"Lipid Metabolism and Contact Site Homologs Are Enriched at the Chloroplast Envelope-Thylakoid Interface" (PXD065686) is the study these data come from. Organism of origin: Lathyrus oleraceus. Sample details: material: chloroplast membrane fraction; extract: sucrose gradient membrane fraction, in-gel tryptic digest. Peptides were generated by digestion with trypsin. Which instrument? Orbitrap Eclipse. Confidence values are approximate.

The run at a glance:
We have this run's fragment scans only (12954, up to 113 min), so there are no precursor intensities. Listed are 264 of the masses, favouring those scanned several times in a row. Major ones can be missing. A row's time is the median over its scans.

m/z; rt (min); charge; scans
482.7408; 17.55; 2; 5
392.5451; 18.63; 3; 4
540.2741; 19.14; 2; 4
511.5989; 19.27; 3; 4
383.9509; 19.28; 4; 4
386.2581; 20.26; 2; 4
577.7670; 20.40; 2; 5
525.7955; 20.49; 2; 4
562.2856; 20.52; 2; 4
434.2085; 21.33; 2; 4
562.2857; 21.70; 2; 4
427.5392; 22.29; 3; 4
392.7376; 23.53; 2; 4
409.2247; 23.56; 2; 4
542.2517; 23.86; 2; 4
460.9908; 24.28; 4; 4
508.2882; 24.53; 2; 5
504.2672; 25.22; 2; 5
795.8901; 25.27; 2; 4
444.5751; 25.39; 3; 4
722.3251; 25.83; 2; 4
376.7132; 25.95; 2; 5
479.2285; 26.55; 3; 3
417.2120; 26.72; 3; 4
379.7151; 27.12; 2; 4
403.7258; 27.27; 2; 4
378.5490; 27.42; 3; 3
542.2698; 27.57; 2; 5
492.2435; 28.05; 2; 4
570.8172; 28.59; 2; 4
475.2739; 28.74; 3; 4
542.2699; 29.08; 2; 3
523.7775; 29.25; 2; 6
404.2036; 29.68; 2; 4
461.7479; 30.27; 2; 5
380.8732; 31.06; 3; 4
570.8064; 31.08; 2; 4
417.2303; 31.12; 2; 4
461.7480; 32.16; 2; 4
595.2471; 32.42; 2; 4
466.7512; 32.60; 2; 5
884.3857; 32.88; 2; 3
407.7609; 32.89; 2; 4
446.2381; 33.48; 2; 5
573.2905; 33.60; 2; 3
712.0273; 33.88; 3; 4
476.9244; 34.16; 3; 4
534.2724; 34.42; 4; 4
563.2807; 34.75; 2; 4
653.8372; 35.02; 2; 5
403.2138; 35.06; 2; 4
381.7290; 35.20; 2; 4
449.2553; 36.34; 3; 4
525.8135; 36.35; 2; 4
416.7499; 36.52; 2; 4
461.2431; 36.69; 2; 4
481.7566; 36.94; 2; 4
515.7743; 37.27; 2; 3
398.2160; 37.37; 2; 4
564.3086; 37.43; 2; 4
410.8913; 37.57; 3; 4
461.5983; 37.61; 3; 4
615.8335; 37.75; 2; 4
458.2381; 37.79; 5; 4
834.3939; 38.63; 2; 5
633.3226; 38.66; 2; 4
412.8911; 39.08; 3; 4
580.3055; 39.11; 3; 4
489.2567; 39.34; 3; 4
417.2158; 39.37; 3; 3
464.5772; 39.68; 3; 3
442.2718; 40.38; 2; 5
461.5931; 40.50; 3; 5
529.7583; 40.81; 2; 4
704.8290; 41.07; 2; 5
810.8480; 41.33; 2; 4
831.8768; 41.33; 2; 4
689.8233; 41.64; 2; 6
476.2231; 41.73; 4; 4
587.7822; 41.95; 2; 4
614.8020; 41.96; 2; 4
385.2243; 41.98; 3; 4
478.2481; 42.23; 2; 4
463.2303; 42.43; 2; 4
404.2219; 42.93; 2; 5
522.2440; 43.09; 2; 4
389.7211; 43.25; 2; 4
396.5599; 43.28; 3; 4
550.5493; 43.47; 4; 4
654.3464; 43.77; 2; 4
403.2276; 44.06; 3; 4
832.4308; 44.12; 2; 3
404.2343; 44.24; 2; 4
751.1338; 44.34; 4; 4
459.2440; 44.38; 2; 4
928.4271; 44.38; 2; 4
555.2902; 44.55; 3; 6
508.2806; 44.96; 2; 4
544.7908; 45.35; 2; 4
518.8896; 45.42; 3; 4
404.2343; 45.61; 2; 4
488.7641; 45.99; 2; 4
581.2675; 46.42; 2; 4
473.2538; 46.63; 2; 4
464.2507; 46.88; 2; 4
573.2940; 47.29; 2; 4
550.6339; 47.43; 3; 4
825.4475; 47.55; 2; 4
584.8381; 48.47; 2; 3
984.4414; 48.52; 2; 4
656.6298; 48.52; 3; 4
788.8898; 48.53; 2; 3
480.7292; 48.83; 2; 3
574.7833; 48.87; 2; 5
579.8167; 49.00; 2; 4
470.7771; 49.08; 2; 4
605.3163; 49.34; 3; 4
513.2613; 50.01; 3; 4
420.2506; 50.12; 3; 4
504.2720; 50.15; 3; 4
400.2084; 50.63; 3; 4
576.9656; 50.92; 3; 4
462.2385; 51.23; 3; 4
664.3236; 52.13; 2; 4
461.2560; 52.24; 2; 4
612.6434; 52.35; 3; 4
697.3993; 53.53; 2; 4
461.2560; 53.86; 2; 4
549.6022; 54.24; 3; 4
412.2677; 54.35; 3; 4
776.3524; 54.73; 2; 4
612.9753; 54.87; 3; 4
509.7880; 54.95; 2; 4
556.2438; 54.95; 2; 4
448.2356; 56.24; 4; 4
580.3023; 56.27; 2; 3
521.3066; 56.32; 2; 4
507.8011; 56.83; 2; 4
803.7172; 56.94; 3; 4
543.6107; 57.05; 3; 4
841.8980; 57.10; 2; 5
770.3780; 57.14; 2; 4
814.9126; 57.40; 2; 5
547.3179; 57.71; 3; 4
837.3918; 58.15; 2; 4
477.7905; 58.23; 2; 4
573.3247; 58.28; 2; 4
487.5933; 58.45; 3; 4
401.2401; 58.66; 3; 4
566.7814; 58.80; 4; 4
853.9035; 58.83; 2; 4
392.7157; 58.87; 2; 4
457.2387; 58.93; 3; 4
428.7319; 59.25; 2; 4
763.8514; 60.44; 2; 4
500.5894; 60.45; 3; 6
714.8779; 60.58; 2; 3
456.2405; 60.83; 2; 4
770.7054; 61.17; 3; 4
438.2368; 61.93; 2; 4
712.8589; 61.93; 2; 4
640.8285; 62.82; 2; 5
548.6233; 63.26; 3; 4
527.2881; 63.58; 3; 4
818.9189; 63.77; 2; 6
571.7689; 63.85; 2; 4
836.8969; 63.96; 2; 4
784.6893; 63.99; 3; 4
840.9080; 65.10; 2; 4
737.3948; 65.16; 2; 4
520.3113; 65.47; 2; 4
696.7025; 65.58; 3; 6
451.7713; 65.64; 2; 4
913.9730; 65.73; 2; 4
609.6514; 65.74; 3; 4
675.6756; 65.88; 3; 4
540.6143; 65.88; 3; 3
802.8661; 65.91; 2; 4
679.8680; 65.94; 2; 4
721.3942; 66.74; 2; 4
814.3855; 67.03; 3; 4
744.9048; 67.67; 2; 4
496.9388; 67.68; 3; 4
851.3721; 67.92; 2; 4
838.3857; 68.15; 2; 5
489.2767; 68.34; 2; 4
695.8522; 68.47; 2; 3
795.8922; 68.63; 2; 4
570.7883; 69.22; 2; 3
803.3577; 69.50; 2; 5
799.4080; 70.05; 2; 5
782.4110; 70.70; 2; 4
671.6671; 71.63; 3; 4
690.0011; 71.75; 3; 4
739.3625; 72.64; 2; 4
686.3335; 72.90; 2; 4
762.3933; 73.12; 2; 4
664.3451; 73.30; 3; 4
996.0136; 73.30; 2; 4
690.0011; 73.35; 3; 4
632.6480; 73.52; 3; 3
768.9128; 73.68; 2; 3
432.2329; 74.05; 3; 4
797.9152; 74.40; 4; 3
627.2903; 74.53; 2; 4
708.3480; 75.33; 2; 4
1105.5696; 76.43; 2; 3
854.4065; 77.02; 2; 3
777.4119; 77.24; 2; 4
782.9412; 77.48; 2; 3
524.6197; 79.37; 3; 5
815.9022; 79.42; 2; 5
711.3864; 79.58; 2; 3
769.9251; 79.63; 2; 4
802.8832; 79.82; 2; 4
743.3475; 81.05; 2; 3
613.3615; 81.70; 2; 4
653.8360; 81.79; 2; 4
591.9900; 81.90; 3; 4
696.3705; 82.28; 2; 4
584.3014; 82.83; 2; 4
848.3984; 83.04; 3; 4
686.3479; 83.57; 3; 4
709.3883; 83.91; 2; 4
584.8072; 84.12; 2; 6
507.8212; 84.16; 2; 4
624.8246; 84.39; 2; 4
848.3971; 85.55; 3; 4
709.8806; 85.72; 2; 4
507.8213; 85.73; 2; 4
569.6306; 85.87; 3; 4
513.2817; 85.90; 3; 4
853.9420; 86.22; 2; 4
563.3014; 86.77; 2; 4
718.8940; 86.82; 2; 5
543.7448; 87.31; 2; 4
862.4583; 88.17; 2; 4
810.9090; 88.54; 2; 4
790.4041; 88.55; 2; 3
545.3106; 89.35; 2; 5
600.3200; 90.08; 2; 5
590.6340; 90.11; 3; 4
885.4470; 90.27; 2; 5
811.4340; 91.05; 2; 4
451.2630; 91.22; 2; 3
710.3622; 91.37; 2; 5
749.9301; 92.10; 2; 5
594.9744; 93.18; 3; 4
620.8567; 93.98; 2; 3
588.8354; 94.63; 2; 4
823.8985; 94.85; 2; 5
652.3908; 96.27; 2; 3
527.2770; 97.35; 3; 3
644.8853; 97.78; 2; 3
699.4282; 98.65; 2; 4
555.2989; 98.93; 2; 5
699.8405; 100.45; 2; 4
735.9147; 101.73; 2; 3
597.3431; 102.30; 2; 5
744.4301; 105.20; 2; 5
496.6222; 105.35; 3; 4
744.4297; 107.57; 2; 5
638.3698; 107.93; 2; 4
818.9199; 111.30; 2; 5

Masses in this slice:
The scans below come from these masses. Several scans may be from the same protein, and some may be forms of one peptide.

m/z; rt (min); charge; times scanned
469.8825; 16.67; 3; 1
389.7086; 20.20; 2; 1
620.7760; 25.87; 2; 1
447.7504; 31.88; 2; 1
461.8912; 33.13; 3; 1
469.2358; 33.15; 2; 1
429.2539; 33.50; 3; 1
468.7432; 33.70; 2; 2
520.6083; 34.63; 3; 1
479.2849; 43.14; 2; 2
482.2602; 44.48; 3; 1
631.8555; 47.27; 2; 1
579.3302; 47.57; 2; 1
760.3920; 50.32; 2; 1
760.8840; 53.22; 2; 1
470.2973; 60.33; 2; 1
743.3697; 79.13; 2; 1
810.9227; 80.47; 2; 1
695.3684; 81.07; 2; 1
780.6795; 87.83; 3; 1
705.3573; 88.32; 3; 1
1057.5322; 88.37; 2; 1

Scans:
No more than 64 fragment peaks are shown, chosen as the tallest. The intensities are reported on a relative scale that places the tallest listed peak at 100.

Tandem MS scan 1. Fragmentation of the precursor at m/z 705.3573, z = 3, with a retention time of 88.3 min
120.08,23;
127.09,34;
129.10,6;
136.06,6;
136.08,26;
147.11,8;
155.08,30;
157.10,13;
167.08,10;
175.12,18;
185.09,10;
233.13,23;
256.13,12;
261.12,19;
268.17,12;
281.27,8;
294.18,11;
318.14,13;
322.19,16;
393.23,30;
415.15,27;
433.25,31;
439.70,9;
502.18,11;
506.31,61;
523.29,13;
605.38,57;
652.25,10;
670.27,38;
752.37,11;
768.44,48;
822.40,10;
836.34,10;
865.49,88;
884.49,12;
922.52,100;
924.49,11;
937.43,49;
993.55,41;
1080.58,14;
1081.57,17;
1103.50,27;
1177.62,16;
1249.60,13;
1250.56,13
Call: GPLPASPSDDPSAGPYVLAFR
Match confidence: 99%
Identified fragments:
m/z 175.12: y1
m/z 322.19: y2
m/z 393.23: y3
m/z 506.31: y4
m/z 605.38: y5
m/z 768.44: y6
m/z 865.49: y7
m/z 433.25: y7++
m/z 922.52: y8
m/z 993.55: y9
m/z 1080.58: y10
m/z 155.08: b2
m/z 268.17: b3
m/z 523.29: b6
m/z 822.40: b9
m/z 937.43: b10
m/z 1103.50: b12-H2O
m/z 127.09: a2
m/z 157.10: SP-CO internal
m/z 167.08: SP-H2O internal
m/z 185.09: SP internal
m/z 233.13: PY-CO internal
m/z 256.13: PAS internal
m/z 261.12: PY internal
m/z 318.14: GPY internal
m/z 415.15: PSDD internal
m/z 120.08: immonium F
m/z 136.08: immonium Y
m/z 1081.57: y10 13C

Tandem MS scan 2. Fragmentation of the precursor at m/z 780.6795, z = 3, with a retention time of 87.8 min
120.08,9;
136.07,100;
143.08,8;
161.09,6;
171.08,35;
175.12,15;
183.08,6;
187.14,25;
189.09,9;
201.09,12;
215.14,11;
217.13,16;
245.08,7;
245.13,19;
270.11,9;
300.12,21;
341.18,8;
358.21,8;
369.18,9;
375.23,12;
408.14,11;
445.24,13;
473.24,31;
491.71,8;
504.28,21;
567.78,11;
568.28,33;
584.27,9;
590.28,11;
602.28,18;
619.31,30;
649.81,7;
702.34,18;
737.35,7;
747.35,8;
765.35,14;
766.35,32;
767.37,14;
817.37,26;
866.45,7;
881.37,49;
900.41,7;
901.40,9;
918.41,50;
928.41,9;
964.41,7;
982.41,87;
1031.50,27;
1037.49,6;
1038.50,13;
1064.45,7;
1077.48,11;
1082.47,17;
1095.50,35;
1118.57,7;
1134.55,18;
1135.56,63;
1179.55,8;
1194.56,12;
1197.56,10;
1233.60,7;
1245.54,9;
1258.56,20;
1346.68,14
Call: STEPFLDEYYLTDM(+15.99)DETVR
Match confidence: 99%
Identified fragments:
m/z 175.12: y1
m/z 375.23: y3
m/z 504.28: y4
m/z 619.31: y5
m/z 881.37: y7
m/z 982.41: y8
m/z 491.71: y8++
m/z 1095.50: y9
m/z 1258.56: y10
m/z 189.09: b2
m/z 1082.47: b9
m/z 1245.54: b10
m/z 358.21: y3-NH3
m/z 602.28: y5-NH3
m/z 702.34: y6-CH4SO
m/z 817.37: y7-CH4SO
m/z 918.41: y8-CH4SO
m/z 964.41: y8-H2O
m/z 1031.50: y9-CH4SO
m/z 1077.48: y9-H2O
m/z 1194.56: y10-CH4SO
m/z 171.08: b2-H2O
m/z 300.12: b3-H2O
m/z 901.40: b8-H2O
m/z 1064.45: b9-H2O
m/z 161.09: a2
m/z 187.14: LT-CO internal
m/z 215.14: LT internal
m/z 217.13: PF-CO internal
m/z 245.08: DE internal
m/z 245.13: PF internal
m/z 408.14: DEY internal
m/z 473.24: PFLD internal
m/z 765.35: PFLDEY internal
m/z 120.08: immonium F
m/z 136.07: immonium Y

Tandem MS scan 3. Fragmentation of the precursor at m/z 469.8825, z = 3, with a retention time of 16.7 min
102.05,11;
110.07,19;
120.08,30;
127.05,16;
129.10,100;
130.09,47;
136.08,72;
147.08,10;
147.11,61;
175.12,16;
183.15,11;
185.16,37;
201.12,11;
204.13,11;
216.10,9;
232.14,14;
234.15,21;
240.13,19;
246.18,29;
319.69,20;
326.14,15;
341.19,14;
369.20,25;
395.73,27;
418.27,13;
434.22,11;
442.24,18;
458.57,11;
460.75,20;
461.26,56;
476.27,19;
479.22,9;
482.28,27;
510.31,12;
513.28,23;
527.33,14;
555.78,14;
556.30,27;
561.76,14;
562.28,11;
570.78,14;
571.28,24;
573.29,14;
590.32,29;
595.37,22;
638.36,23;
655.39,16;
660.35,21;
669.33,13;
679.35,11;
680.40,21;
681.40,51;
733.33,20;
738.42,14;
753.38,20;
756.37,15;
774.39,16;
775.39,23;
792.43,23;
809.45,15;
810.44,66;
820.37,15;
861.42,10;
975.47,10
Call: GDIM(+15.99)NSNFATHGK
Match confidence: 99%
Identified fragments:
m/z 147.11: y1
m/z 204.13: y2
m/z 341.19: y3
m/z 442.24: y4
m/z 513.28: y5
m/z 660.35: y6
m/z 774.39: y7
m/z 861.42: y8
m/z 975.47: y9
m/z 129.10: y1-H2O
m/z 130.09: y1-NH3
m/z 110.07: immonium H
m/z 120.08: immonium F

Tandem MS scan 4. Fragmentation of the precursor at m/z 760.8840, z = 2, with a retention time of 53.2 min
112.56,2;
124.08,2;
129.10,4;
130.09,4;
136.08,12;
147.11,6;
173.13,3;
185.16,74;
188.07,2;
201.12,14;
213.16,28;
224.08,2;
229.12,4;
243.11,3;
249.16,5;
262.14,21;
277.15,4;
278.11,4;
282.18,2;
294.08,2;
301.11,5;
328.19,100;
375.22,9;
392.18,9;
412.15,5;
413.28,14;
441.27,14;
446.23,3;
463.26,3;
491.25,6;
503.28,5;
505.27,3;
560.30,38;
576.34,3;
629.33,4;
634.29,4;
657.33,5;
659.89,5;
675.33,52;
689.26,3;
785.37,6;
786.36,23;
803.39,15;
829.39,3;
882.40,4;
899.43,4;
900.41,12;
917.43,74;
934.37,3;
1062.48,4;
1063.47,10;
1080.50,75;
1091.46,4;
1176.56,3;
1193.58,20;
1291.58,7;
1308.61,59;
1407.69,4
Call: IVDLYNQN(+0.98)GQIDK
Match confidence: 99%
Identified fragments:
m/z 147.11: y1
m/z 262.14: y2
m/z 375.22: y3
m/z 503.28: y4
m/z 560.30: y5
m/z 675.33: y6
m/z 803.39: y7
m/z 917.43: y8
m/z 1080.50: y9
m/z 1193.58: y10
m/z 1308.61: y11
m/z 1407.69: y12
m/z 213.16: b2
m/z 328.19: b3
m/z 441.27: b4
m/z 129.10: y1-H2O
m/z 130.09: y1-NH3
m/z 657.33: y6-H2O
m/z 785.37: y7-H2O
m/z 786.36: y7-NH3
m/z 899.43: y8-H2O
m/z 900.41: y8-NH3
m/z 1062.48: y9-H2O
m/z 1063.47: y9-NH3
m/z 1176.56: y10-NH3
m/z 1291.58: y11-NH3
m/z 185.16: a2
m/z 413.28: a4
m/z 201.12: DL-CO internal
m/z 229.12: DL internal
m/z 243.11: NQ internal
m/z 249.16: LY-CO internal
m/z 277.15: LY internal
m/z 278.11: YN internal
m/z 301.11: QN(+0.98)G internal
m/z 392.18: DLY internal
m/z 491.25: VDLY internal
m/z 136.08: immonium Y

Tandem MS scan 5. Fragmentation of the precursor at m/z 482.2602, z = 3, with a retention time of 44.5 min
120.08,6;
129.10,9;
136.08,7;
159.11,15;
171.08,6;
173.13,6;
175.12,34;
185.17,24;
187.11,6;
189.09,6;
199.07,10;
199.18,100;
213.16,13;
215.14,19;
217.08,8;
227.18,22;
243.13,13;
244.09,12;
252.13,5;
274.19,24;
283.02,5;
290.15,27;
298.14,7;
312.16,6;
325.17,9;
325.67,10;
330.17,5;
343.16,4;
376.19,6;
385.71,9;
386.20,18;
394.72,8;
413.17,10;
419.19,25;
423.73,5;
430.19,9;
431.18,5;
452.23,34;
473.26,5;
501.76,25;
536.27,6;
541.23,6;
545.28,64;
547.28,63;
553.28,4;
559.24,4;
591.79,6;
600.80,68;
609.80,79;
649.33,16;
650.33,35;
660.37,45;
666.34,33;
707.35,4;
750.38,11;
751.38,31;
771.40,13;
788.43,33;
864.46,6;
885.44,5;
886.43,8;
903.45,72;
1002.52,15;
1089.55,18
Call: LLESVDQIKEDR
Match confidence: 99%
Identified fragments:
m/z 175.12: y1
m/z 290.15: y2
m/z 419.19: y3
m/z 547.28: y4
m/z 660.37: y5
m/z 788.43: y6
m/z 394.72: y6++
m/z 903.45: y7
m/z 452.23: y7++
m/z 1002.52: y8
m/z 501.76: y8++
m/z 1089.55: y9
m/z 545.28: y9++
m/z 609.80: y10++
m/z 666.34: y11++
m/z 227.18: b2
m/z 771.40: y6-NH3
m/z 385.71: y6-H2O++
m/z 386.20: y6-NH3++
m/z 885.44: y7-H2O
m/z 886.43: y7-NH3
m/z 536.27: y9-H2O++
m/z 600.80: y10-H2O++
m/z 199.18: a2
m/z 159.11: SV-CO internal
m/z 187.11: SV internal
m/z 189.09: ES-CO internal
m/z 199.07: ES-H2O internal
m/z 215.14: LE-CO internal
m/z 217.08: ES internal
m/z 243.13: LE internal
m/z 244.09: DQ internal
m/z 312.16: LES-H2O internal
m/z 330.17: LES internal
m/z 343.16: VDQ internal
m/z 430.19: SVDQ internal
m/z 431.18: ESVD internal

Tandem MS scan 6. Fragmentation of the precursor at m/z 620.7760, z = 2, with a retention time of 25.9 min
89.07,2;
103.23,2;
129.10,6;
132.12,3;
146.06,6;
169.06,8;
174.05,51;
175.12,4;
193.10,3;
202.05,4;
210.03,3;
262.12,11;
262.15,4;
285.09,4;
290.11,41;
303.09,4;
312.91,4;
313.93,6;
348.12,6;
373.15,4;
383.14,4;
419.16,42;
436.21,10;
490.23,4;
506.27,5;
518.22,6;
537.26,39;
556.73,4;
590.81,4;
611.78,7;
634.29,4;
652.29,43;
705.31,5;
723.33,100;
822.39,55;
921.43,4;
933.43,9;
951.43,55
Call: MGTEVM(+15.99)LC(+57.02)QR
Match confidence: 80%
Identified fragments:
m/z 175.12: y1
m/z 723.33: y5
m/z 822.39: y6
m/z 951.43: y7
m/z 290.11: b3
m/z 419.16: b4
m/z 518.22: b5
m/z 933.43: y7-H2O
m/z 262.12: a3
m/z 490.23: a5
m/z 611.78: p-H2O++

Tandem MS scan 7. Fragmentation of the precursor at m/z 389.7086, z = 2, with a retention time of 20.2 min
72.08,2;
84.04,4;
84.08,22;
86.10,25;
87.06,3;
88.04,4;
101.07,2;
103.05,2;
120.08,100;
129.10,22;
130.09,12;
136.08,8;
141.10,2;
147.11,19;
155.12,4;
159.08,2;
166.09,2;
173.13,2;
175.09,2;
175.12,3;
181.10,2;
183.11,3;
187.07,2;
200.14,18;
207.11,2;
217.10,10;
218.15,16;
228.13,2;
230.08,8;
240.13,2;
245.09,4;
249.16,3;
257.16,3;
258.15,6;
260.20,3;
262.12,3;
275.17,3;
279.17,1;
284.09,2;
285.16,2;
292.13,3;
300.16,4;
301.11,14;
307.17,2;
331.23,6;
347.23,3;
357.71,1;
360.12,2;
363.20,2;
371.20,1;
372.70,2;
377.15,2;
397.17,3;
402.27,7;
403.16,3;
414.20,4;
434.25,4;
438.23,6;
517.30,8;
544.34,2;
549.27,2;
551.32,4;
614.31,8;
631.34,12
Call: FNDALAK
Match confidence: 50%
Close rivals: FNDAIAK [50%]
The I/L forms fit the peaks equally well.
Identified fragments (first sequence):
m/z 147.11: y1
m/z 218.15: y2
m/z 331.23: y3
m/z 402.27: y4
m/z 517.30: y5
m/z 631.34: y6
m/z 262.12: b2
m/z 377.15: b3
m/z 129.10: y1-H2O
m/z 130.09: y1-NH3
m/z 200.14: y2-H2O
m/z 614.31: y6-NH3
m/z 307.17: y6-H2O++
m/z 245.09: b2-NH3
m/z 360.12: b3-NH3
m/z 159.08: DA-CO internal
m/z 187.07: DA internal
m/z 230.08: ND internal
m/z 300.16: DAL internal
m/z 301.11: NDA internal
m/z 414.20: NDAL internal
m/z 84.08: immonium K-NH3
m/z 86.10: immonium L/I
m/z 87.06: immonium N
m/z 88.04: immonium D
m/z 120.08: immonium F

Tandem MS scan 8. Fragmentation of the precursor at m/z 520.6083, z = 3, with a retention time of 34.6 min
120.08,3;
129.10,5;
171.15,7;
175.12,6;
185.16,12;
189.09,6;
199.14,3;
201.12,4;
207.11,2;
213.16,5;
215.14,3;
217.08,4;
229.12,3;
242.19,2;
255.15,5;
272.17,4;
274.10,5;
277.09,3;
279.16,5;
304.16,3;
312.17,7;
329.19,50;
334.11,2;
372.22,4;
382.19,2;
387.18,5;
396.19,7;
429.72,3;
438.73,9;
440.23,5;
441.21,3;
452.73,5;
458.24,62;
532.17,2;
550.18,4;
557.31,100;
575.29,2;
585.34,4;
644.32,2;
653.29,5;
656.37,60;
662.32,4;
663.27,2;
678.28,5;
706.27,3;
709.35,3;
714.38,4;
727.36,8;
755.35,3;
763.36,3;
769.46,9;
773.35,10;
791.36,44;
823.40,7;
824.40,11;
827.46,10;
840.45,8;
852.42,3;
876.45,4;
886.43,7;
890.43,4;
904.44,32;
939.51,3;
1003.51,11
Call: LKM(+15.99)EGSEIVVEGPR
Match confidence: 99%
Identified fragments:
m/z 175.12: y1
m/z 272.17: y2
m/z 329.19: y3
m/z 458.24: y4
m/z 557.31: y5
m/z 279.16: y5++
m/z 656.37: y6
m/z 769.46: y7
m/z 242.19: b2
m/z 575.29: b5
m/z 662.32: b6
m/z 791.36: b7
m/z 396.19: b7++
m/z 904.44: b8
m/z 452.73: b8++
m/z 1003.51: b9
m/z 255.15: y2-NH3
m/z 312.17: y3-NH3
m/z 440.23: y4-H2O
m/z 441.21: y4-NH3
m/z 727.36: b7-CH4SO
m/z 773.35: b7-H2O
m/z 387.18: b7-H2O++
m/z 840.45: b8-CH4SO
m/z 886.43: b8-H2O
m/z 939.51: b9-CH4SO
m/z 763.36: a7
m/z 876.45: a8
m/z 171.15: VV-CO internal
m/z 185.16: IV-CO internal
m/z 189.09: SE-CO internal
m/z 199.14: VV internal
m/z 201.12: VE-CO internal
m/z 213.16: IV internal
m/z 217.08: SE internal
m/z 229.12: VE internal
m/z 274.10: EGS internal
m/z 277.09: M(+15.99)E internal
m/z 334.11: M(+15.99)EG internal

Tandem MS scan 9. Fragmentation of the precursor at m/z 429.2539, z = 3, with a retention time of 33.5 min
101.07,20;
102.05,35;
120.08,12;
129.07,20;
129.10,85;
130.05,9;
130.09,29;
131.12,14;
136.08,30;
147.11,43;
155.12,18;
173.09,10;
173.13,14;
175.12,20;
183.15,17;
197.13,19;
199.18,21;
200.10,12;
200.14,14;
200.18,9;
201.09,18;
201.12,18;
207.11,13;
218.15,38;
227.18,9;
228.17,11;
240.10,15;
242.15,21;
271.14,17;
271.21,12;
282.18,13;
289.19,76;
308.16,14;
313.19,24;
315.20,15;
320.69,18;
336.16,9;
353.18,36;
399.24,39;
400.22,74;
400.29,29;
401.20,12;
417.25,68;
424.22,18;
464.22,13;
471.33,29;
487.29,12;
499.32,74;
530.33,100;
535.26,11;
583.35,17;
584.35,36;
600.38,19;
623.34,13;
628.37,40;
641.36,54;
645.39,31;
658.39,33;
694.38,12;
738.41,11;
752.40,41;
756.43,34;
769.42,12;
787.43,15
Call: KVSLAEQIQAAK
Match confidence: 99%
Identified fragments:
m/z 147.11: y1
m/z 218.15: y2
m/z 289.19: y3
m/z 417.25: y4
m/z 530.33: y5
m/z 658.39: y6
m/z 787.43: y7
m/z 228.17: b2
m/z 315.20: b3
m/z 499.32: b5
m/z 628.37: b6
m/z 756.43: b7
m/z 129.10: y1-H2O
m/z 130.09: y1-NH3
m/z 200.14: y2-H2O
m/z 201.12: y2-NH3
m/z 399.24: y4-H2O
m/z 400.22: y4-NH3
m/z 641.36: y6-NH3
m/z 769.42: y7-H2O
m/z 738.41: b7-H2O
m/z 200.18: a2
m/z 471.33: a5
m/z 600.38: a6
m/z 173.09: AE-CO internal
m/z 200.10: QA internal
m/z 201.09: AE internal
m/z 242.15: QI internal
m/z 271.14: QAA internal
m/z 313.19: IQA internal
m/z 401.20: SLAE internal
m/z 101.07: immonium Q
m/z 102.05: immonium E

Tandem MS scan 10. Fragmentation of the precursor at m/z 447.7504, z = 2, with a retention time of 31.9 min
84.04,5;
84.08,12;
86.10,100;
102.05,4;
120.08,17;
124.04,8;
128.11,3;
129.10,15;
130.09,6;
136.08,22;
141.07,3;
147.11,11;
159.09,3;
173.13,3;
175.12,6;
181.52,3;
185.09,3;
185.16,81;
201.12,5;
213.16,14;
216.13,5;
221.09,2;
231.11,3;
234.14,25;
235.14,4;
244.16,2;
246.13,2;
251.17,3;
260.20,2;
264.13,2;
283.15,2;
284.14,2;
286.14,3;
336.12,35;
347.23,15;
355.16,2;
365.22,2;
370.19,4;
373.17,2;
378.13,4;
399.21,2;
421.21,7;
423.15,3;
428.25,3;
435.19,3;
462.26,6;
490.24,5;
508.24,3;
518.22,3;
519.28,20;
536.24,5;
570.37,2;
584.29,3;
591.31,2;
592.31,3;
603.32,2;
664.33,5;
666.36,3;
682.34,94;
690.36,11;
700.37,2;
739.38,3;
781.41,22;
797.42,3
Call: IVYGDLSK
Match confidence: 99%
Identified fragments:
m/z 147.11: y1
m/z 234.14: y2
m/z 347.23: y3
m/z 462.26: y4
m/z 519.28: y5
m/z 682.34: y6
m/z 781.41: y7
m/z 213.16: b2
m/z 129.10: y1-H2O
m/z 130.09: y1-NH3
m/z 216.13: y2-H2O
m/z 664.33: y6-H2O
m/z 185.16: a2
m/z 173.13: LS-CO internal
m/z 201.12: LS internal
m/z 221.09: YG internal
m/z 286.14: GDL internal
m/z 336.12: YGD internal
m/z 373.17: GDLS internal
m/z 435.19: VYGD internal
m/z 84.08: immonium K-NH3
m/z 86.10: immonium L/I
m/z 136.08: immonium Y

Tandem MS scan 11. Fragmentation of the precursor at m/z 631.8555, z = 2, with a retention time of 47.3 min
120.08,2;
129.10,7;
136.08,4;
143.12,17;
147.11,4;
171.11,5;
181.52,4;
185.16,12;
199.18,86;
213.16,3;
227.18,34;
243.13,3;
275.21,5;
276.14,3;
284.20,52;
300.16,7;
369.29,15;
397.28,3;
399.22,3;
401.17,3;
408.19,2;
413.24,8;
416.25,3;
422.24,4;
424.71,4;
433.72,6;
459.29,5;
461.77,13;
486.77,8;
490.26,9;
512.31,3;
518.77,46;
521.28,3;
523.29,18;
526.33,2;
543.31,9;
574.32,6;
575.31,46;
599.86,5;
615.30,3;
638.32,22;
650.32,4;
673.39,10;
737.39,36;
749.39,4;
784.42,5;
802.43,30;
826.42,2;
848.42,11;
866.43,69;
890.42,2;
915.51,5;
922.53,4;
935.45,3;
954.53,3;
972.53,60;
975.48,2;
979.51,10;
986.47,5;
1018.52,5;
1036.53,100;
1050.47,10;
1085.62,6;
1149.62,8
Call: ILGIEVDTM(+15.99)KK
Match confidence: 99%
Identified fragments:
m/z 147.11: y1
m/z 275.21: y2
m/z 422.24: y3
m/z 523.29: y4
m/z 638.32: y5
m/z 737.39: y6
m/z 866.43: y7
m/z 433.72: y7++
m/z 979.51: y8
m/z 490.26: y8++
m/z 1036.53: y9
m/z 518.77: y9++
m/z 1149.62: y10
m/z 575.31: y10++
m/z 227.18: b2
m/z 284.20: b3
m/z 397.28: b4
m/z 526.33: b5
m/z 129.10: y1-H2O
m/z 459.29: y4-CH4SO
m/z 574.32: y5-CH4SO
m/z 673.39: y6-CH4SO
m/z 802.43: y7-CH4SO
m/z 848.42: y7-H2O
m/z 424.71: y7-H2O++
m/z 915.51: y8-CH4SO
m/z 972.53: y9-CH4SO
m/z 1018.52: y9-H2O
m/z 486.77: y9-CH4SO++
m/z 1085.62: y10-CH4SO
m/z 543.31: y10-CH4SO++
m/z 199.18: a2
m/z 369.29: a4
m/z 599.86: p-CH4SO++
m/z 143.12: LG-CO internal
m/z 171.11: LG internal
m/z 243.13: IE internal
m/z 276.14: M(+15.99)K internal
m/z 300.16: GIE internal
m/z 399.22: GIEV internal
m/z 413.24: LGIE internal
Further peaks fit a co-eluting peptide: VLDDAVELM(+15.99)NK, 2+, precursor 631.82. Ions: b2 213.16, y3 408.19, y4 521.28, y5 650.32, y6 749.39, y8 935.45, y9 1050.47

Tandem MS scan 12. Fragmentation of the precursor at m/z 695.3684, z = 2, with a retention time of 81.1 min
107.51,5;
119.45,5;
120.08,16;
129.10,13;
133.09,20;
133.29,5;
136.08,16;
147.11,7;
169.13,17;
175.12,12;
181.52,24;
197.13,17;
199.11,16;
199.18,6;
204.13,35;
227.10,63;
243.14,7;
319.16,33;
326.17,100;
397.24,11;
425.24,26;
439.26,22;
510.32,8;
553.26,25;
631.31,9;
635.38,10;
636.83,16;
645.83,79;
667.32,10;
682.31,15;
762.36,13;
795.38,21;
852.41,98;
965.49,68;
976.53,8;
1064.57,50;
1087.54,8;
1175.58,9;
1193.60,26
Call: VPEVLGLESFN(+0.98)GK
Match confidence: 99%
Identified fragments:
m/z 147.11: y1
m/z 204.13: y2
m/z 319.16: y3
m/z 553.26: y5
m/z 682.31: y6
m/z 795.38: y7
m/z 852.41: y8
m/z 965.49: y9
m/z 1064.57: y10
m/z 1193.60: y11
m/z 645.83: y12++
m/z 197.13: b2
m/z 326.17: b3
m/z 425.24: b4
m/z 129.10: y1-H2O
m/z 636.83: y12-H2O++
m/z 169.13: a2
m/z 397.24: a4
m/z 199.11: PE-CO internal
m/z 227.10: PE internal
m/z 243.14: LE internal
m/z 439.26: PEVL internal
m/z 120.08: immonium F

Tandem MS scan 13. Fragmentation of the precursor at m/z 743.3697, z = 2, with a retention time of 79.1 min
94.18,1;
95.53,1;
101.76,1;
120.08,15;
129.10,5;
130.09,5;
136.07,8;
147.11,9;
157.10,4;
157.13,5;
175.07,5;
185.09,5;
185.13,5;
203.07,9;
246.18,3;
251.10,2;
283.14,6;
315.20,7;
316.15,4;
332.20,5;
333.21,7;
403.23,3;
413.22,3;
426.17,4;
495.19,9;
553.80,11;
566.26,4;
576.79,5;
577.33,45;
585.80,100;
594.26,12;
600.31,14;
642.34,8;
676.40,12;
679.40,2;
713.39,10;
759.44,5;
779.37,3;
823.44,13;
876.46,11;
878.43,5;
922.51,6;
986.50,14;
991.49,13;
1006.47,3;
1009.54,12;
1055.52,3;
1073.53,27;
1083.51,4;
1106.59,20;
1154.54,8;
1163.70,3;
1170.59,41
Call: SDLPSYM(+15.99)VPFSVK
Match confidence: 99%
Identified fragments:
m/z 147.11: y1
m/z 246.18: y2
m/z 333.21: y3
m/z 577.33: y5
m/z 676.40: y6
m/z 823.44: y7
m/z 986.50: y8
m/z 1073.53: y9
m/z 1170.59: y10
m/z 585.80: y10++
m/z 642.34: y11++
m/z 203.07: b2
m/z 316.15: b3
m/z 129.10: y1-H2O
m/z 130.09: y1-NH3
m/z 315.20: y3-H2O
m/z 759.44: y7-CH4SO
m/z 922.51: y8-CH4SO
m/z 1009.54: y9-CH4SO
m/z 1055.52: y9-H2O
m/z 1106.59: y10-CH4SO
m/z 553.80: y10-CH4SO++
m/z 576.79: y10-H2O++
m/z 175.07: a2
m/z 157.10: PS-CO internal
m/z 185.09: PS internal
m/z 251.10: SY internal
m/z 495.19: PSYM(+15.99) internal
m/z 594.26: PSYM(+15.99)V internal
m/z 120.08: immonium F
m/z 136.07: immonium Y

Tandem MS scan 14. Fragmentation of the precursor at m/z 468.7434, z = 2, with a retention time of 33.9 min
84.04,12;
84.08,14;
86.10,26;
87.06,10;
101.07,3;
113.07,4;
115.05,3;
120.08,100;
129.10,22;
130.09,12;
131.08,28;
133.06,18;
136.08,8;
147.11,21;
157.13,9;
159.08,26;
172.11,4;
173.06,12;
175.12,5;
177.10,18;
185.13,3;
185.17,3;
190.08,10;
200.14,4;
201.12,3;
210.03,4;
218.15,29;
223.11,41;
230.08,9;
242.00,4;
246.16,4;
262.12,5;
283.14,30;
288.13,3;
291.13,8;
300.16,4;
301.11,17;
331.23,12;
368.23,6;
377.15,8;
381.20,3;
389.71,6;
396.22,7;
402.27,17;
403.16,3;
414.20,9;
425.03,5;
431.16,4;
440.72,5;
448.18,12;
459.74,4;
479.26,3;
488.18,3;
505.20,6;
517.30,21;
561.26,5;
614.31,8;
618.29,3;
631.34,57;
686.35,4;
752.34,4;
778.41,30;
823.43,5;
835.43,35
Call: TGFNDAIAK
Match confidence: 99%
Identified fragments:
m/z 147.11: y1
m/z 218.15: y2
m/z 331.23: y3
m/z 402.27: y4
m/z 517.30: y5
m/z 631.34: y6
m/z 778.41: y7
m/z 389.71: y7++
m/z 835.43: y8
m/z 159.08: b2
m/z 129.10: y1-H2O
m/z 130.09: y1-NH3
m/z 200.14: y2-H2O
m/z 201.12: y2-NH3
m/z 614.31: y6-NH3
m/z 381.20: y7-NH3++
m/z 288.13: b3-H2O
m/z 403.16: b4-NH3
m/z 131.08: a2
m/z 459.74: p-H2O++
m/z 157.13: AI-CO internal
m/z 185.13: AI internal
m/z 230.08: ND internal
m/z 262.12: FN internal
m/z 300.16: DAI internal
m/z 301.11: NDA internal
m/z 377.15: FND internal
m/z 414.20: NDAI internal
m/z 448.18: FNDA internal
m/z 84.08: immonium K-NH3
m/z 86.10: immonium L/I
m/z 87.06: immonium N
m/z 120.08: immonium F

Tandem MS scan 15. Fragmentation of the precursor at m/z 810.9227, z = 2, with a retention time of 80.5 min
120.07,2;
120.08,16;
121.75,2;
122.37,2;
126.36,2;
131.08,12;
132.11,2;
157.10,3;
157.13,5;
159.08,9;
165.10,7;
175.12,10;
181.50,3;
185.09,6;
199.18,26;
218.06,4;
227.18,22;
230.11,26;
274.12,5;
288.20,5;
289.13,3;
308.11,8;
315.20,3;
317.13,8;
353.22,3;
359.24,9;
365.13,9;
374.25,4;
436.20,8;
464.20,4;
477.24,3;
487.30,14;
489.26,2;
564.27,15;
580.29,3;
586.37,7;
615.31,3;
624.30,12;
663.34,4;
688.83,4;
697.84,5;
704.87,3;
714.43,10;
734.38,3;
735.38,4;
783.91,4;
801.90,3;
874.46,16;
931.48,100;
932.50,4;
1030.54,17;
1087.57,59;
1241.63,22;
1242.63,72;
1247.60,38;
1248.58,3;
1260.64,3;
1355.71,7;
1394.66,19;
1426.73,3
Call: LLFC(+57.02)GVGC(+57.02)QVQALR
Match confidence: 99%
Identified fragments:
m/z 175.12: y1
m/z 288.20: y2
m/z 359.24: y3
m/z 487.30: y4
m/z 586.37: y5
m/z 714.43: y6
m/z 874.46: y7
m/z 931.48: y8
m/z 1030.54: y9
m/z 1087.57: y10
m/z 1247.60: y11
m/z 624.30: y11++
m/z 1394.66: y12
m/z 697.84: y12++
m/z 227.18: b2
m/z 374.25: b3
m/z 199.18: a2
m/z 157.10: GV internal
m/z 218.06: C(+57.02)G internal
m/z 308.11: FC(+57.02) internal
m/z 317.13: C(+57.02)GV internal
m/z 365.13: FC(+57.02)G internal
m/z 464.20: FC(+57.02)GV internal
m/z 120.08: immonium F

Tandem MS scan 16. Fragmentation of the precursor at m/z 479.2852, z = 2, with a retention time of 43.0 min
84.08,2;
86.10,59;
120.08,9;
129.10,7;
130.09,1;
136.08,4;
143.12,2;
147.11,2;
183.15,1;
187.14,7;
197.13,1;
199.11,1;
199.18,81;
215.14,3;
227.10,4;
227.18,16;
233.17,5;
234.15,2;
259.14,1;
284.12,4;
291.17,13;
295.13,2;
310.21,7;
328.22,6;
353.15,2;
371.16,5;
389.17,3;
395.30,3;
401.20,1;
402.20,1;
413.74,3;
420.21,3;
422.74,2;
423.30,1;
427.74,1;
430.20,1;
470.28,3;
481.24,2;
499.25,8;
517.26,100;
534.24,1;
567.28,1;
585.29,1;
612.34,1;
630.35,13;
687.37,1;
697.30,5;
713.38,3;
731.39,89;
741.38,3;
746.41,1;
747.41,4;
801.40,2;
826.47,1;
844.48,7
Call: LITLPEGSK
Match confidence: 99%
Identified fragments:
m/z 147.11: y1
m/z 234.15: y2
m/z 291.17: y3
m/z 420.21: y4
m/z 517.26: y5
m/z 259.14: y5++
m/z 630.35: y6
m/z 731.39: y7
m/z 844.48: y8
m/z 227.18: b2
m/z 328.22: b3
m/z 129.10: y1-H2O
m/z 130.09: y1-NH3
m/z 402.20: y4-H2O
m/z 499.25: y5-H2O
m/z 612.34: y6-H2O
m/z 713.38: y7-H2O
m/z 826.47: y8-H2O
m/z 413.74: y8-H2O++
m/z 310.21: b3-H2O
m/z 423.30: b4-H2O
m/z 199.18: a2
m/z 470.28: p-H2O++
m/z 187.14: IT-CO internal
m/z 197.13: IT-H2O internal
m/z 199.11: PE-CO internal
m/z 215.14: IT internal
m/z 227.10: PE internal
m/z 284.12: PEG internal
m/z 371.16: PEGS internal
m/z 84.08: immonium K-NH3
m/z 86.10: immonium L/I

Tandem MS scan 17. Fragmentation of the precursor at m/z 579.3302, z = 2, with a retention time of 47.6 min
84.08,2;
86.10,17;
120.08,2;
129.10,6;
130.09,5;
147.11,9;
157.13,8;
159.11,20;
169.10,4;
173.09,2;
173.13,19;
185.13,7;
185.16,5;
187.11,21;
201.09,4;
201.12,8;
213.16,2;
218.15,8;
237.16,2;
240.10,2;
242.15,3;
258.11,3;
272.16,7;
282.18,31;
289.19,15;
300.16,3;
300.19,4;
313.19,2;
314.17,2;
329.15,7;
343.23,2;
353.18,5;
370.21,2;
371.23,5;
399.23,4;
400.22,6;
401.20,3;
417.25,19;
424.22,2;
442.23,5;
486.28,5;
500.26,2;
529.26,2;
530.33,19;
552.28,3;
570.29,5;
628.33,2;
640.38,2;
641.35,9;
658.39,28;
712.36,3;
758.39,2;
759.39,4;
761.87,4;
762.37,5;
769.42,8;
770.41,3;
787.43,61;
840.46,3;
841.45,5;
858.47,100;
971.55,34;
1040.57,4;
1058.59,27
Relative to scan 9, this peptide measures about 128.09 Da lighter. The peaks in common include scan 9's y1, y2, y3, y4, y5, y6 and y7. Moved by the same mass: that scan's b3 to 187.11 (b2 here), b5 to 371.23 (b4 here), b7 to 628.33 (b6 here).
Call: VSLAEQIQAAK
Match confidence: 99%
Identified fragments:
m/z 147.11: y1
m/z 218.15: y2
m/z 289.19: y3
m/z 417.25: y4
m/z 530.33: y5
m/z 658.39: y6
m/z 787.43: y7
m/z 858.47: y8
m/z 971.55: y9
m/z 486.28: y9++
m/z 1058.59: y10
m/z 187.11: b2
m/z 300.19: b3
m/z 371.23: b4
m/z 628.33: b6
m/z 129.10: y1-H2O
m/z 130.09: y1-NH3
m/z 201.12: y2-NH3
m/z 272.16: y3-NH3
m/z 399.23: y4-H2O
m/z 400.22: y4-NH3
m/z 769.42: y7-H2O
m/z 770.41: y7-NH3
m/z 840.46: y8-H2O
m/z 841.45: y8-NH3
m/z 1040.57: y10-H2O
m/z 169.10: b2-H2O
m/z 282.18: b3-H2O
m/z 159.11: a2
m/z 343.23: a4
m/z 157.13: LA-CO internal
m/z 173.09: AE-CO internal
m/z 185.13: LA internal
m/z 201.09: AE internal
m/z 240.10: EQ-H2O internal
m/z 242.15: QI internal
m/z 258.11: EQ internal
m/z 313.19: IQA internal
m/z 314.17: LAE internal
m/z 329.15: AEQ internal
m/z 370.21: QIQ internal
m/z 401.20: SLAE internal
m/z 442.23: LAEQ internal
m/z 84.08: immonium K-NH3
m/z 86.10: immonium L/I

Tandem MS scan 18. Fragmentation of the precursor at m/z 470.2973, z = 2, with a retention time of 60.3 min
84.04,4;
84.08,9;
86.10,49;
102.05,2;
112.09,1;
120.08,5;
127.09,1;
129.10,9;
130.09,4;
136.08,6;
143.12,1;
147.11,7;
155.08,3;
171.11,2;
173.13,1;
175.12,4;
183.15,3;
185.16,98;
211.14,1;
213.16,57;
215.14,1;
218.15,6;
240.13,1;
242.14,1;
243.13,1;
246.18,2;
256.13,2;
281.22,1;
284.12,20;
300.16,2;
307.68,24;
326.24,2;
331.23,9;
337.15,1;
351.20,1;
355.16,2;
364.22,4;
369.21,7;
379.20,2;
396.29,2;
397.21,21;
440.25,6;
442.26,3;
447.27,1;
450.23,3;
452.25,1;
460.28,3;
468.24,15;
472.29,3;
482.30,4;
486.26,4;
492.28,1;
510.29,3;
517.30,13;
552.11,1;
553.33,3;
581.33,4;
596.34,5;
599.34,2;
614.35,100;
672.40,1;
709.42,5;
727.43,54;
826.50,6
Call: LVLPGELAK
Match confidence: 99%
Identified fragments:
m/z 147.11: y1
m/z 218.15: y2
m/z 331.23: y3
m/z 460.28: y4
m/z 517.30: y5
m/z 614.35: y6
m/z 307.68: y6++
m/z 727.43: y7
m/z 364.22: y7++
m/z 826.50: y8
m/z 213.16: b2
m/z 326.24: b3
m/z 129.10: y1-H2O
m/z 130.09: y1-NH3
m/z 442.26: y4-H2O
m/z 596.34: y6-H2O
m/z 709.42: y7-H2O
m/z 185.16: a2
m/z 127.09: PG-CO internal
m/z 155.08: PG internal
m/z 183.15: LP-CO internal
m/z 211.14: LP internal
m/z 215.14: EL-CO internal
m/z 243.13: EL internal
m/z 284.12: PGE internal
m/z 300.16: GEL internal
m/z 397.21: LPGE internal
m/z 468.24: PGELA internal
m/z 84.04: immonium E-H2O
m/z 84.08: immonium K-NH3
m/z 86.10: immonium L/I
m/z 102.05: immonium E

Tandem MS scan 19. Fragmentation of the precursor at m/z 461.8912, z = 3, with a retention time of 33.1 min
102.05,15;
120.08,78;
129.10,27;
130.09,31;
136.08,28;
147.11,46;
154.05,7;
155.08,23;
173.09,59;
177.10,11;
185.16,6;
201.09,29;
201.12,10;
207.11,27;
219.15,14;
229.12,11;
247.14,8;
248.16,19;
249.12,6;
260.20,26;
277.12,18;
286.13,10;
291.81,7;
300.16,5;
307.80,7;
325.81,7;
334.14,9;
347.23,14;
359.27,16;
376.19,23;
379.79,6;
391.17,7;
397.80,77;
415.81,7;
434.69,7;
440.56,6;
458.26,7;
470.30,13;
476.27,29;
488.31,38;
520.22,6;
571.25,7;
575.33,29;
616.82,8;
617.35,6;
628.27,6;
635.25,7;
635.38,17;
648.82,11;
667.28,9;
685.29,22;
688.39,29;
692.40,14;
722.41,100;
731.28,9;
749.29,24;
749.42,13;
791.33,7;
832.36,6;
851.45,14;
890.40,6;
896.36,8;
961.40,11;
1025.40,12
Call: SM(+15.99)REDGGFEVIK
Match confidence: 99%
Identified fragments:
m/z 147.11: y1
m/z 260.20: y2
m/z 359.27: y3
m/z 488.31: y4
m/z 635.38: y5
m/z 692.40: y6
m/z 749.42: y7
m/z 648.82: y11++
m/z 520.22: b4
m/z 635.25: b5
m/z 749.29: b7
m/z 896.36: b8
m/z 1025.40: b9
m/z 129.10: y1-H2O
m/z 130.09: y1-NH3
m/z 470.30: y4-H2O
m/z 616.82: y11-CH4SO++
m/z 571.25: b5-CH4SO
m/z 628.27: b6-CH4SO
m/z 685.29: b7-CH4SO
m/z 731.28: b7-H2O
m/z 832.36: b8-CH4SO
m/z 961.40: b9-CH4SO
m/z 440.56: p-CH4SO+++
m/z 334.14: GFE internal
m/z 376.19: FEV internal
m/z 102.05: immonium E
m/z 120.08: immonium F

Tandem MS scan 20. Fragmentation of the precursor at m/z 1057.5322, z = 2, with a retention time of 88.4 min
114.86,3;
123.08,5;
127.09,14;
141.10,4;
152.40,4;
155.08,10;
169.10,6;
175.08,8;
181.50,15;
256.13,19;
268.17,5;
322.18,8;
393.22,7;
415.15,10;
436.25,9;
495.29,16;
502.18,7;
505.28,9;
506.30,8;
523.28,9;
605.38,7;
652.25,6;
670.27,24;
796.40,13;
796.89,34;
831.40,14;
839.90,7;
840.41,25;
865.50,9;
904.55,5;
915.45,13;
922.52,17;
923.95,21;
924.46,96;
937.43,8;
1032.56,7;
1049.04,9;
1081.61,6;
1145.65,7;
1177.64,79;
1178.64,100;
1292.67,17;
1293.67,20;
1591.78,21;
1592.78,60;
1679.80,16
The same neutral mass as scan 1, at another charge and at about the same time. Shared peaks include that scan's b6, b10, y2, y3, y4, y5, y7 and y8.
Call: GPLPASPSDDPSAGPYVLAFR
Match confidence: 99%
Identified fragments:
m/z 322.18: y2
m/z 393.22: y3
m/z 506.30: y4
m/z 605.38: y5
m/z 865.50: y7
m/z 922.52: y8
m/z 1177.64: y11
m/z 1292.67: y12
m/z 1591.78: y15
m/z 796.40: y15++
m/z 839.90: y16++
m/z 923.95: y18++
m/z 155.08: b2
m/z 268.17: b3
m/z 436.25: b5
m/z 523.28: b6
m/z 937.43: b10
m/z 831.40: y16-NH3++
m/z 915.45: y18-NH3++
m/z 505.28: b6-H2O
m/z 127.09: a2
m/z 495.29: a6
m/z 1049.04: p-NH3++
m/z 256.13: PAS internal
m/z 1178.64: y11 13C
m/z 1293.67: y12 13C

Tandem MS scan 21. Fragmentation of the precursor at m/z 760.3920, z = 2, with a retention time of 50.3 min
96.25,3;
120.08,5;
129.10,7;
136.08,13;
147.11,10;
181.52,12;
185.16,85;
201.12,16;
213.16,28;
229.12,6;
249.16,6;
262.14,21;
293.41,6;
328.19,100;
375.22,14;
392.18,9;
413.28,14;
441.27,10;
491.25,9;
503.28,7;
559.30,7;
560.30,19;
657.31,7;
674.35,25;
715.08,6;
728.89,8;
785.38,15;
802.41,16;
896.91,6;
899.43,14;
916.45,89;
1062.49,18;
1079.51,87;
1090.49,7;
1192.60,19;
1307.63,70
Against scan 4, the neutral mass is about 0.98 Da lighter. The peaks in common include that scan's b2, b3, b4, y1, y2, y3, y4 and y5. Shifted by that mass: that scan's y6 to 674.35, y7 to 802.41, y8 to 916.45, y9 to 1079.51, y10 to 1192.60.
Call: IVDLYNQNGQIDK
Match confidence: 99%
Identified fragments:
m/z 147.11: y1
m/z 262.14: y2
m/z 375.22: y3
m/z 503.28: y4
m/z 560.30: y5
m/z 674.35: y6
m/z 802.41: y7
m/z 916.45: y8
m/z 1079.51: y9
m/z 1192.60: y10
m/z 1307.63: y11
m/z 213.16: b2
m/z 328.19: b3
m/z 441.27: b4
m/z 129.10: y1-H2O
m/z 785.38: y7-NH3
m/z 899.43: y8-NH3
m/z 1062.49: y9-NH3
m/z 185.16: a2
m/z 413.28: a4
m/z 201.12: DL-CO internal
m/z 229.12: DL internal
m/z 392.18: DLY internal
m/z 491.25: VDLY internal
m/z 136.08: immonium Y

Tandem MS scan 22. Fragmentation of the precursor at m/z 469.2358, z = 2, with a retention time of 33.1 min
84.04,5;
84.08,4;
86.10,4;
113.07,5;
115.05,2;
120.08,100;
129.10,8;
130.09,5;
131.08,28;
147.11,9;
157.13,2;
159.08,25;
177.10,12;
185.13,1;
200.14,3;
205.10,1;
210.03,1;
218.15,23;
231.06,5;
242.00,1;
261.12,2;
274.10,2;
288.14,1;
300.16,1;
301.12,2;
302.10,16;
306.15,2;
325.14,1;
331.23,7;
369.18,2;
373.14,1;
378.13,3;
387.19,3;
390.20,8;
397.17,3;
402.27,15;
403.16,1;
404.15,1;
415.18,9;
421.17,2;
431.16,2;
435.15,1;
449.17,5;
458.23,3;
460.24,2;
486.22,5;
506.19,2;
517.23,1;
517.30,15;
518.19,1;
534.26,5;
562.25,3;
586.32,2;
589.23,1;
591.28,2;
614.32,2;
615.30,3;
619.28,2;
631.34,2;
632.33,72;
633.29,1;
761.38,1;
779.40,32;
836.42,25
Compared with scan 14, this peptide measures about 0.98 Da heavier. Shared peaks include that scan's b2, y1, y2, y3, y4 and y5. Moved by the same mass, divided by the ion's charge: that scan's y6 to 632.33, y7 to 779.40, y7++ to 390.20, y8 to 836.42.
Call: TGFN(+0.98)DAIAK
Match confidence: 99%
Identified fragments:
m/z 147.11: y1
m/z 218.15: y2
m/z 331.23: y3
m/z 402.27: y4
m/z 517.30: y5
m/z 632.33: y6
m/z 779.40: y7
m/z 390.20: y7++
m/z 836.42: y8
m/z 159.08: b2
m/z 306.15: b3
m/z 421.17: b4
m/z 129.10: y1-H2O
m/z 130.09: y1-NH3
m/z 200.14: y2-H2O
m/z 614.32: y6-H2O
m/z 615.30: y6-NH3
m/z 761.38: y7-H2O
m/z 288.14: b3-H2O
m/z 403.16: b4-H2O
m/z 404.15: b4-NH3
m/z 518.19: b5-H2O
m/z 589.23: b6-H2O
m/z 131.08: a2
m/z 460.24: p-H2O++
m/z 157.13: AI-CO internal
m/z 177.10: GF-CO internal
m/z 185.13: AI internal
m/z 205.10: GF internal
m/z 231.06: N(+0.98)D internal
m/z 300.16: DAI internal
m/z 302.10: N(+0.98)DA internal
m/z 378.13: FN(+0.98)D internal
m/z 415.18: N(+0.98)DAI internal
m/z 435.15: GFN(+0.98)D internal
m/z 449.17: FN(+0.98)DA internal
m/z 84.08: immonium K-NH3
m/z 86.10: immonium L/I
m/z 120.08: immonium F

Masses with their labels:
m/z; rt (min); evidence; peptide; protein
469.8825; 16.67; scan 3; GDIM(+15.99)NSNFATHGK; Nuclease associated modular domain-containing protein (A0A9D4ZV72)
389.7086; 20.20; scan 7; FNDALAK (I or L uncertain); Triose phosphate/phosphate translocator, chloroplastic (P21727)
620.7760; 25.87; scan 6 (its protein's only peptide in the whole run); MGTEVM(+15.99)LC(+57.02)QR (uncertain); Uncharacterized protein (A0A9D4XNQ9), if the peptide is right (rests on one peptide)
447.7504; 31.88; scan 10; IVYGDLSK; indole-3-pyruvate monooxygenase (A0A9D5AZU3)
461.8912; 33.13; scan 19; SM(+15.99)REDGGFEVIK; GS2
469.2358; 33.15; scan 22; TGFN(+0.98)DAIAK; Triose phosphate/phosphate translocator, chloroplastic (P21727)
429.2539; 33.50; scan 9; KVSLAEQIQAAK; Nuclease associated modular domain-containing protein (A0A9D4ZV72)
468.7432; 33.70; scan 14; TGFNDAIAK; Triose phosphate/phosphate translocator, chloroplastic (P21727)
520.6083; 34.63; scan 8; LKM(+15.99)EGSEIVVEGPR; PGR5-like protein 1A (A0A9D4XBN5)
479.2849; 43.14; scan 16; LITLPEGSK; PGR5-like protein 1A (A0A9D4XBN5)
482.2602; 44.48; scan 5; LLESVDQIKEDR; 5'-3' exonuclease domain-containing protein (A0A9D4ZYI5)
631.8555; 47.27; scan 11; ILGIEVDTM(+15.99)KK; ADP,ATP carrier protein (A0A9D4W1I7)
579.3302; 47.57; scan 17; VSLAEQIQAAK; Nuclease associated modular domain-containing protein (A0A9D4ZV72)
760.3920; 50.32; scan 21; IVDLYNQNGQIDK; 7-hydroxymethyl chlorophyll a reductase, chloroplastic (A0A9D4W8Y7)
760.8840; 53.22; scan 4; IVDLYNQN(+0.98)GQIDK; 7-hydroxymethyl chlorophyll a reductase, chloroplastic (A0A9D4W8Y7)
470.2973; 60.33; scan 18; LVLPGELAK; Histone H2B (A0A9D4WP72)
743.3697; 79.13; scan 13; SDLPSYM(+15.99)VPFSVK; 5'-3' exonuclease domain-containing protein (A0A9D4ZYI5)
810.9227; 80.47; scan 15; LLFC(+57.02)GVGC(+57.02)QVQALR; 7-hydroxymethyl chlorophyll a reductase, chloroplastic (A0A9D4W8Y7)
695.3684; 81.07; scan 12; VPEVLGLESFN(+0.98)GK; indole-3-pyruvate monooxygenase (A0A9D5AZU3)
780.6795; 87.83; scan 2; STEPFLDEYYLTDM(+15.99)DETVR; Methyltransferase domain-containing protein (A0A9D4VQQ2)
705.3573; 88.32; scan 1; GPLPASPSDDPSAGPYVLAFR; Uncharacterized protein (A0A9D4XUD1)
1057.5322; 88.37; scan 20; GPLPASPSDDPSAGPYVLAFR; Uncharacterized protein (A0A9D4XUD1)

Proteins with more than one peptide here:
- Scans 3, 9 and 17: 3 peptides of Nuclease associated modular domain-containing protein (KIW84_072495, A0A9D4ZV72). These scans cover residues 372-384 and 398-409 of its 416 residues.
- Scans 4, 15 and 21: 2 peptides of 7-hydroxymethyl chlorophyll a reductase, chloroplastic (KIW84_063495, A0A9D4W8Y7). These scans cover residues 192-205 and 433-445 of its 450 residues.
- Scans 5 and 13: 2 peptides of 5'-3' exonuclease domain-containing protein (KIW84_073122, A0A9D4ZYI5). These scans cover residues 349-360 and 383-395 of its 442 residues.
- Scans 7, 14 and 22: 2 peptides of Triose phosphate/phosphate translocator, chloroplastic (P21727). These scans cover residues 300-308 of its 402 residues.
- Scans 8 and 16: 2 peptides of PGR5-like protein 1A (KIW84_042086, A0A9D4XBN5). These scans cover residues 202-215 and 348-356 of its 356 residues.
- Scans 10 and 12: 2 peptides of indole-3-pyruvate monooxygenase (KIW84_031067, A0A9D5AZU3). These scans cover residues 156-168 and 250-257 of its 396 residues.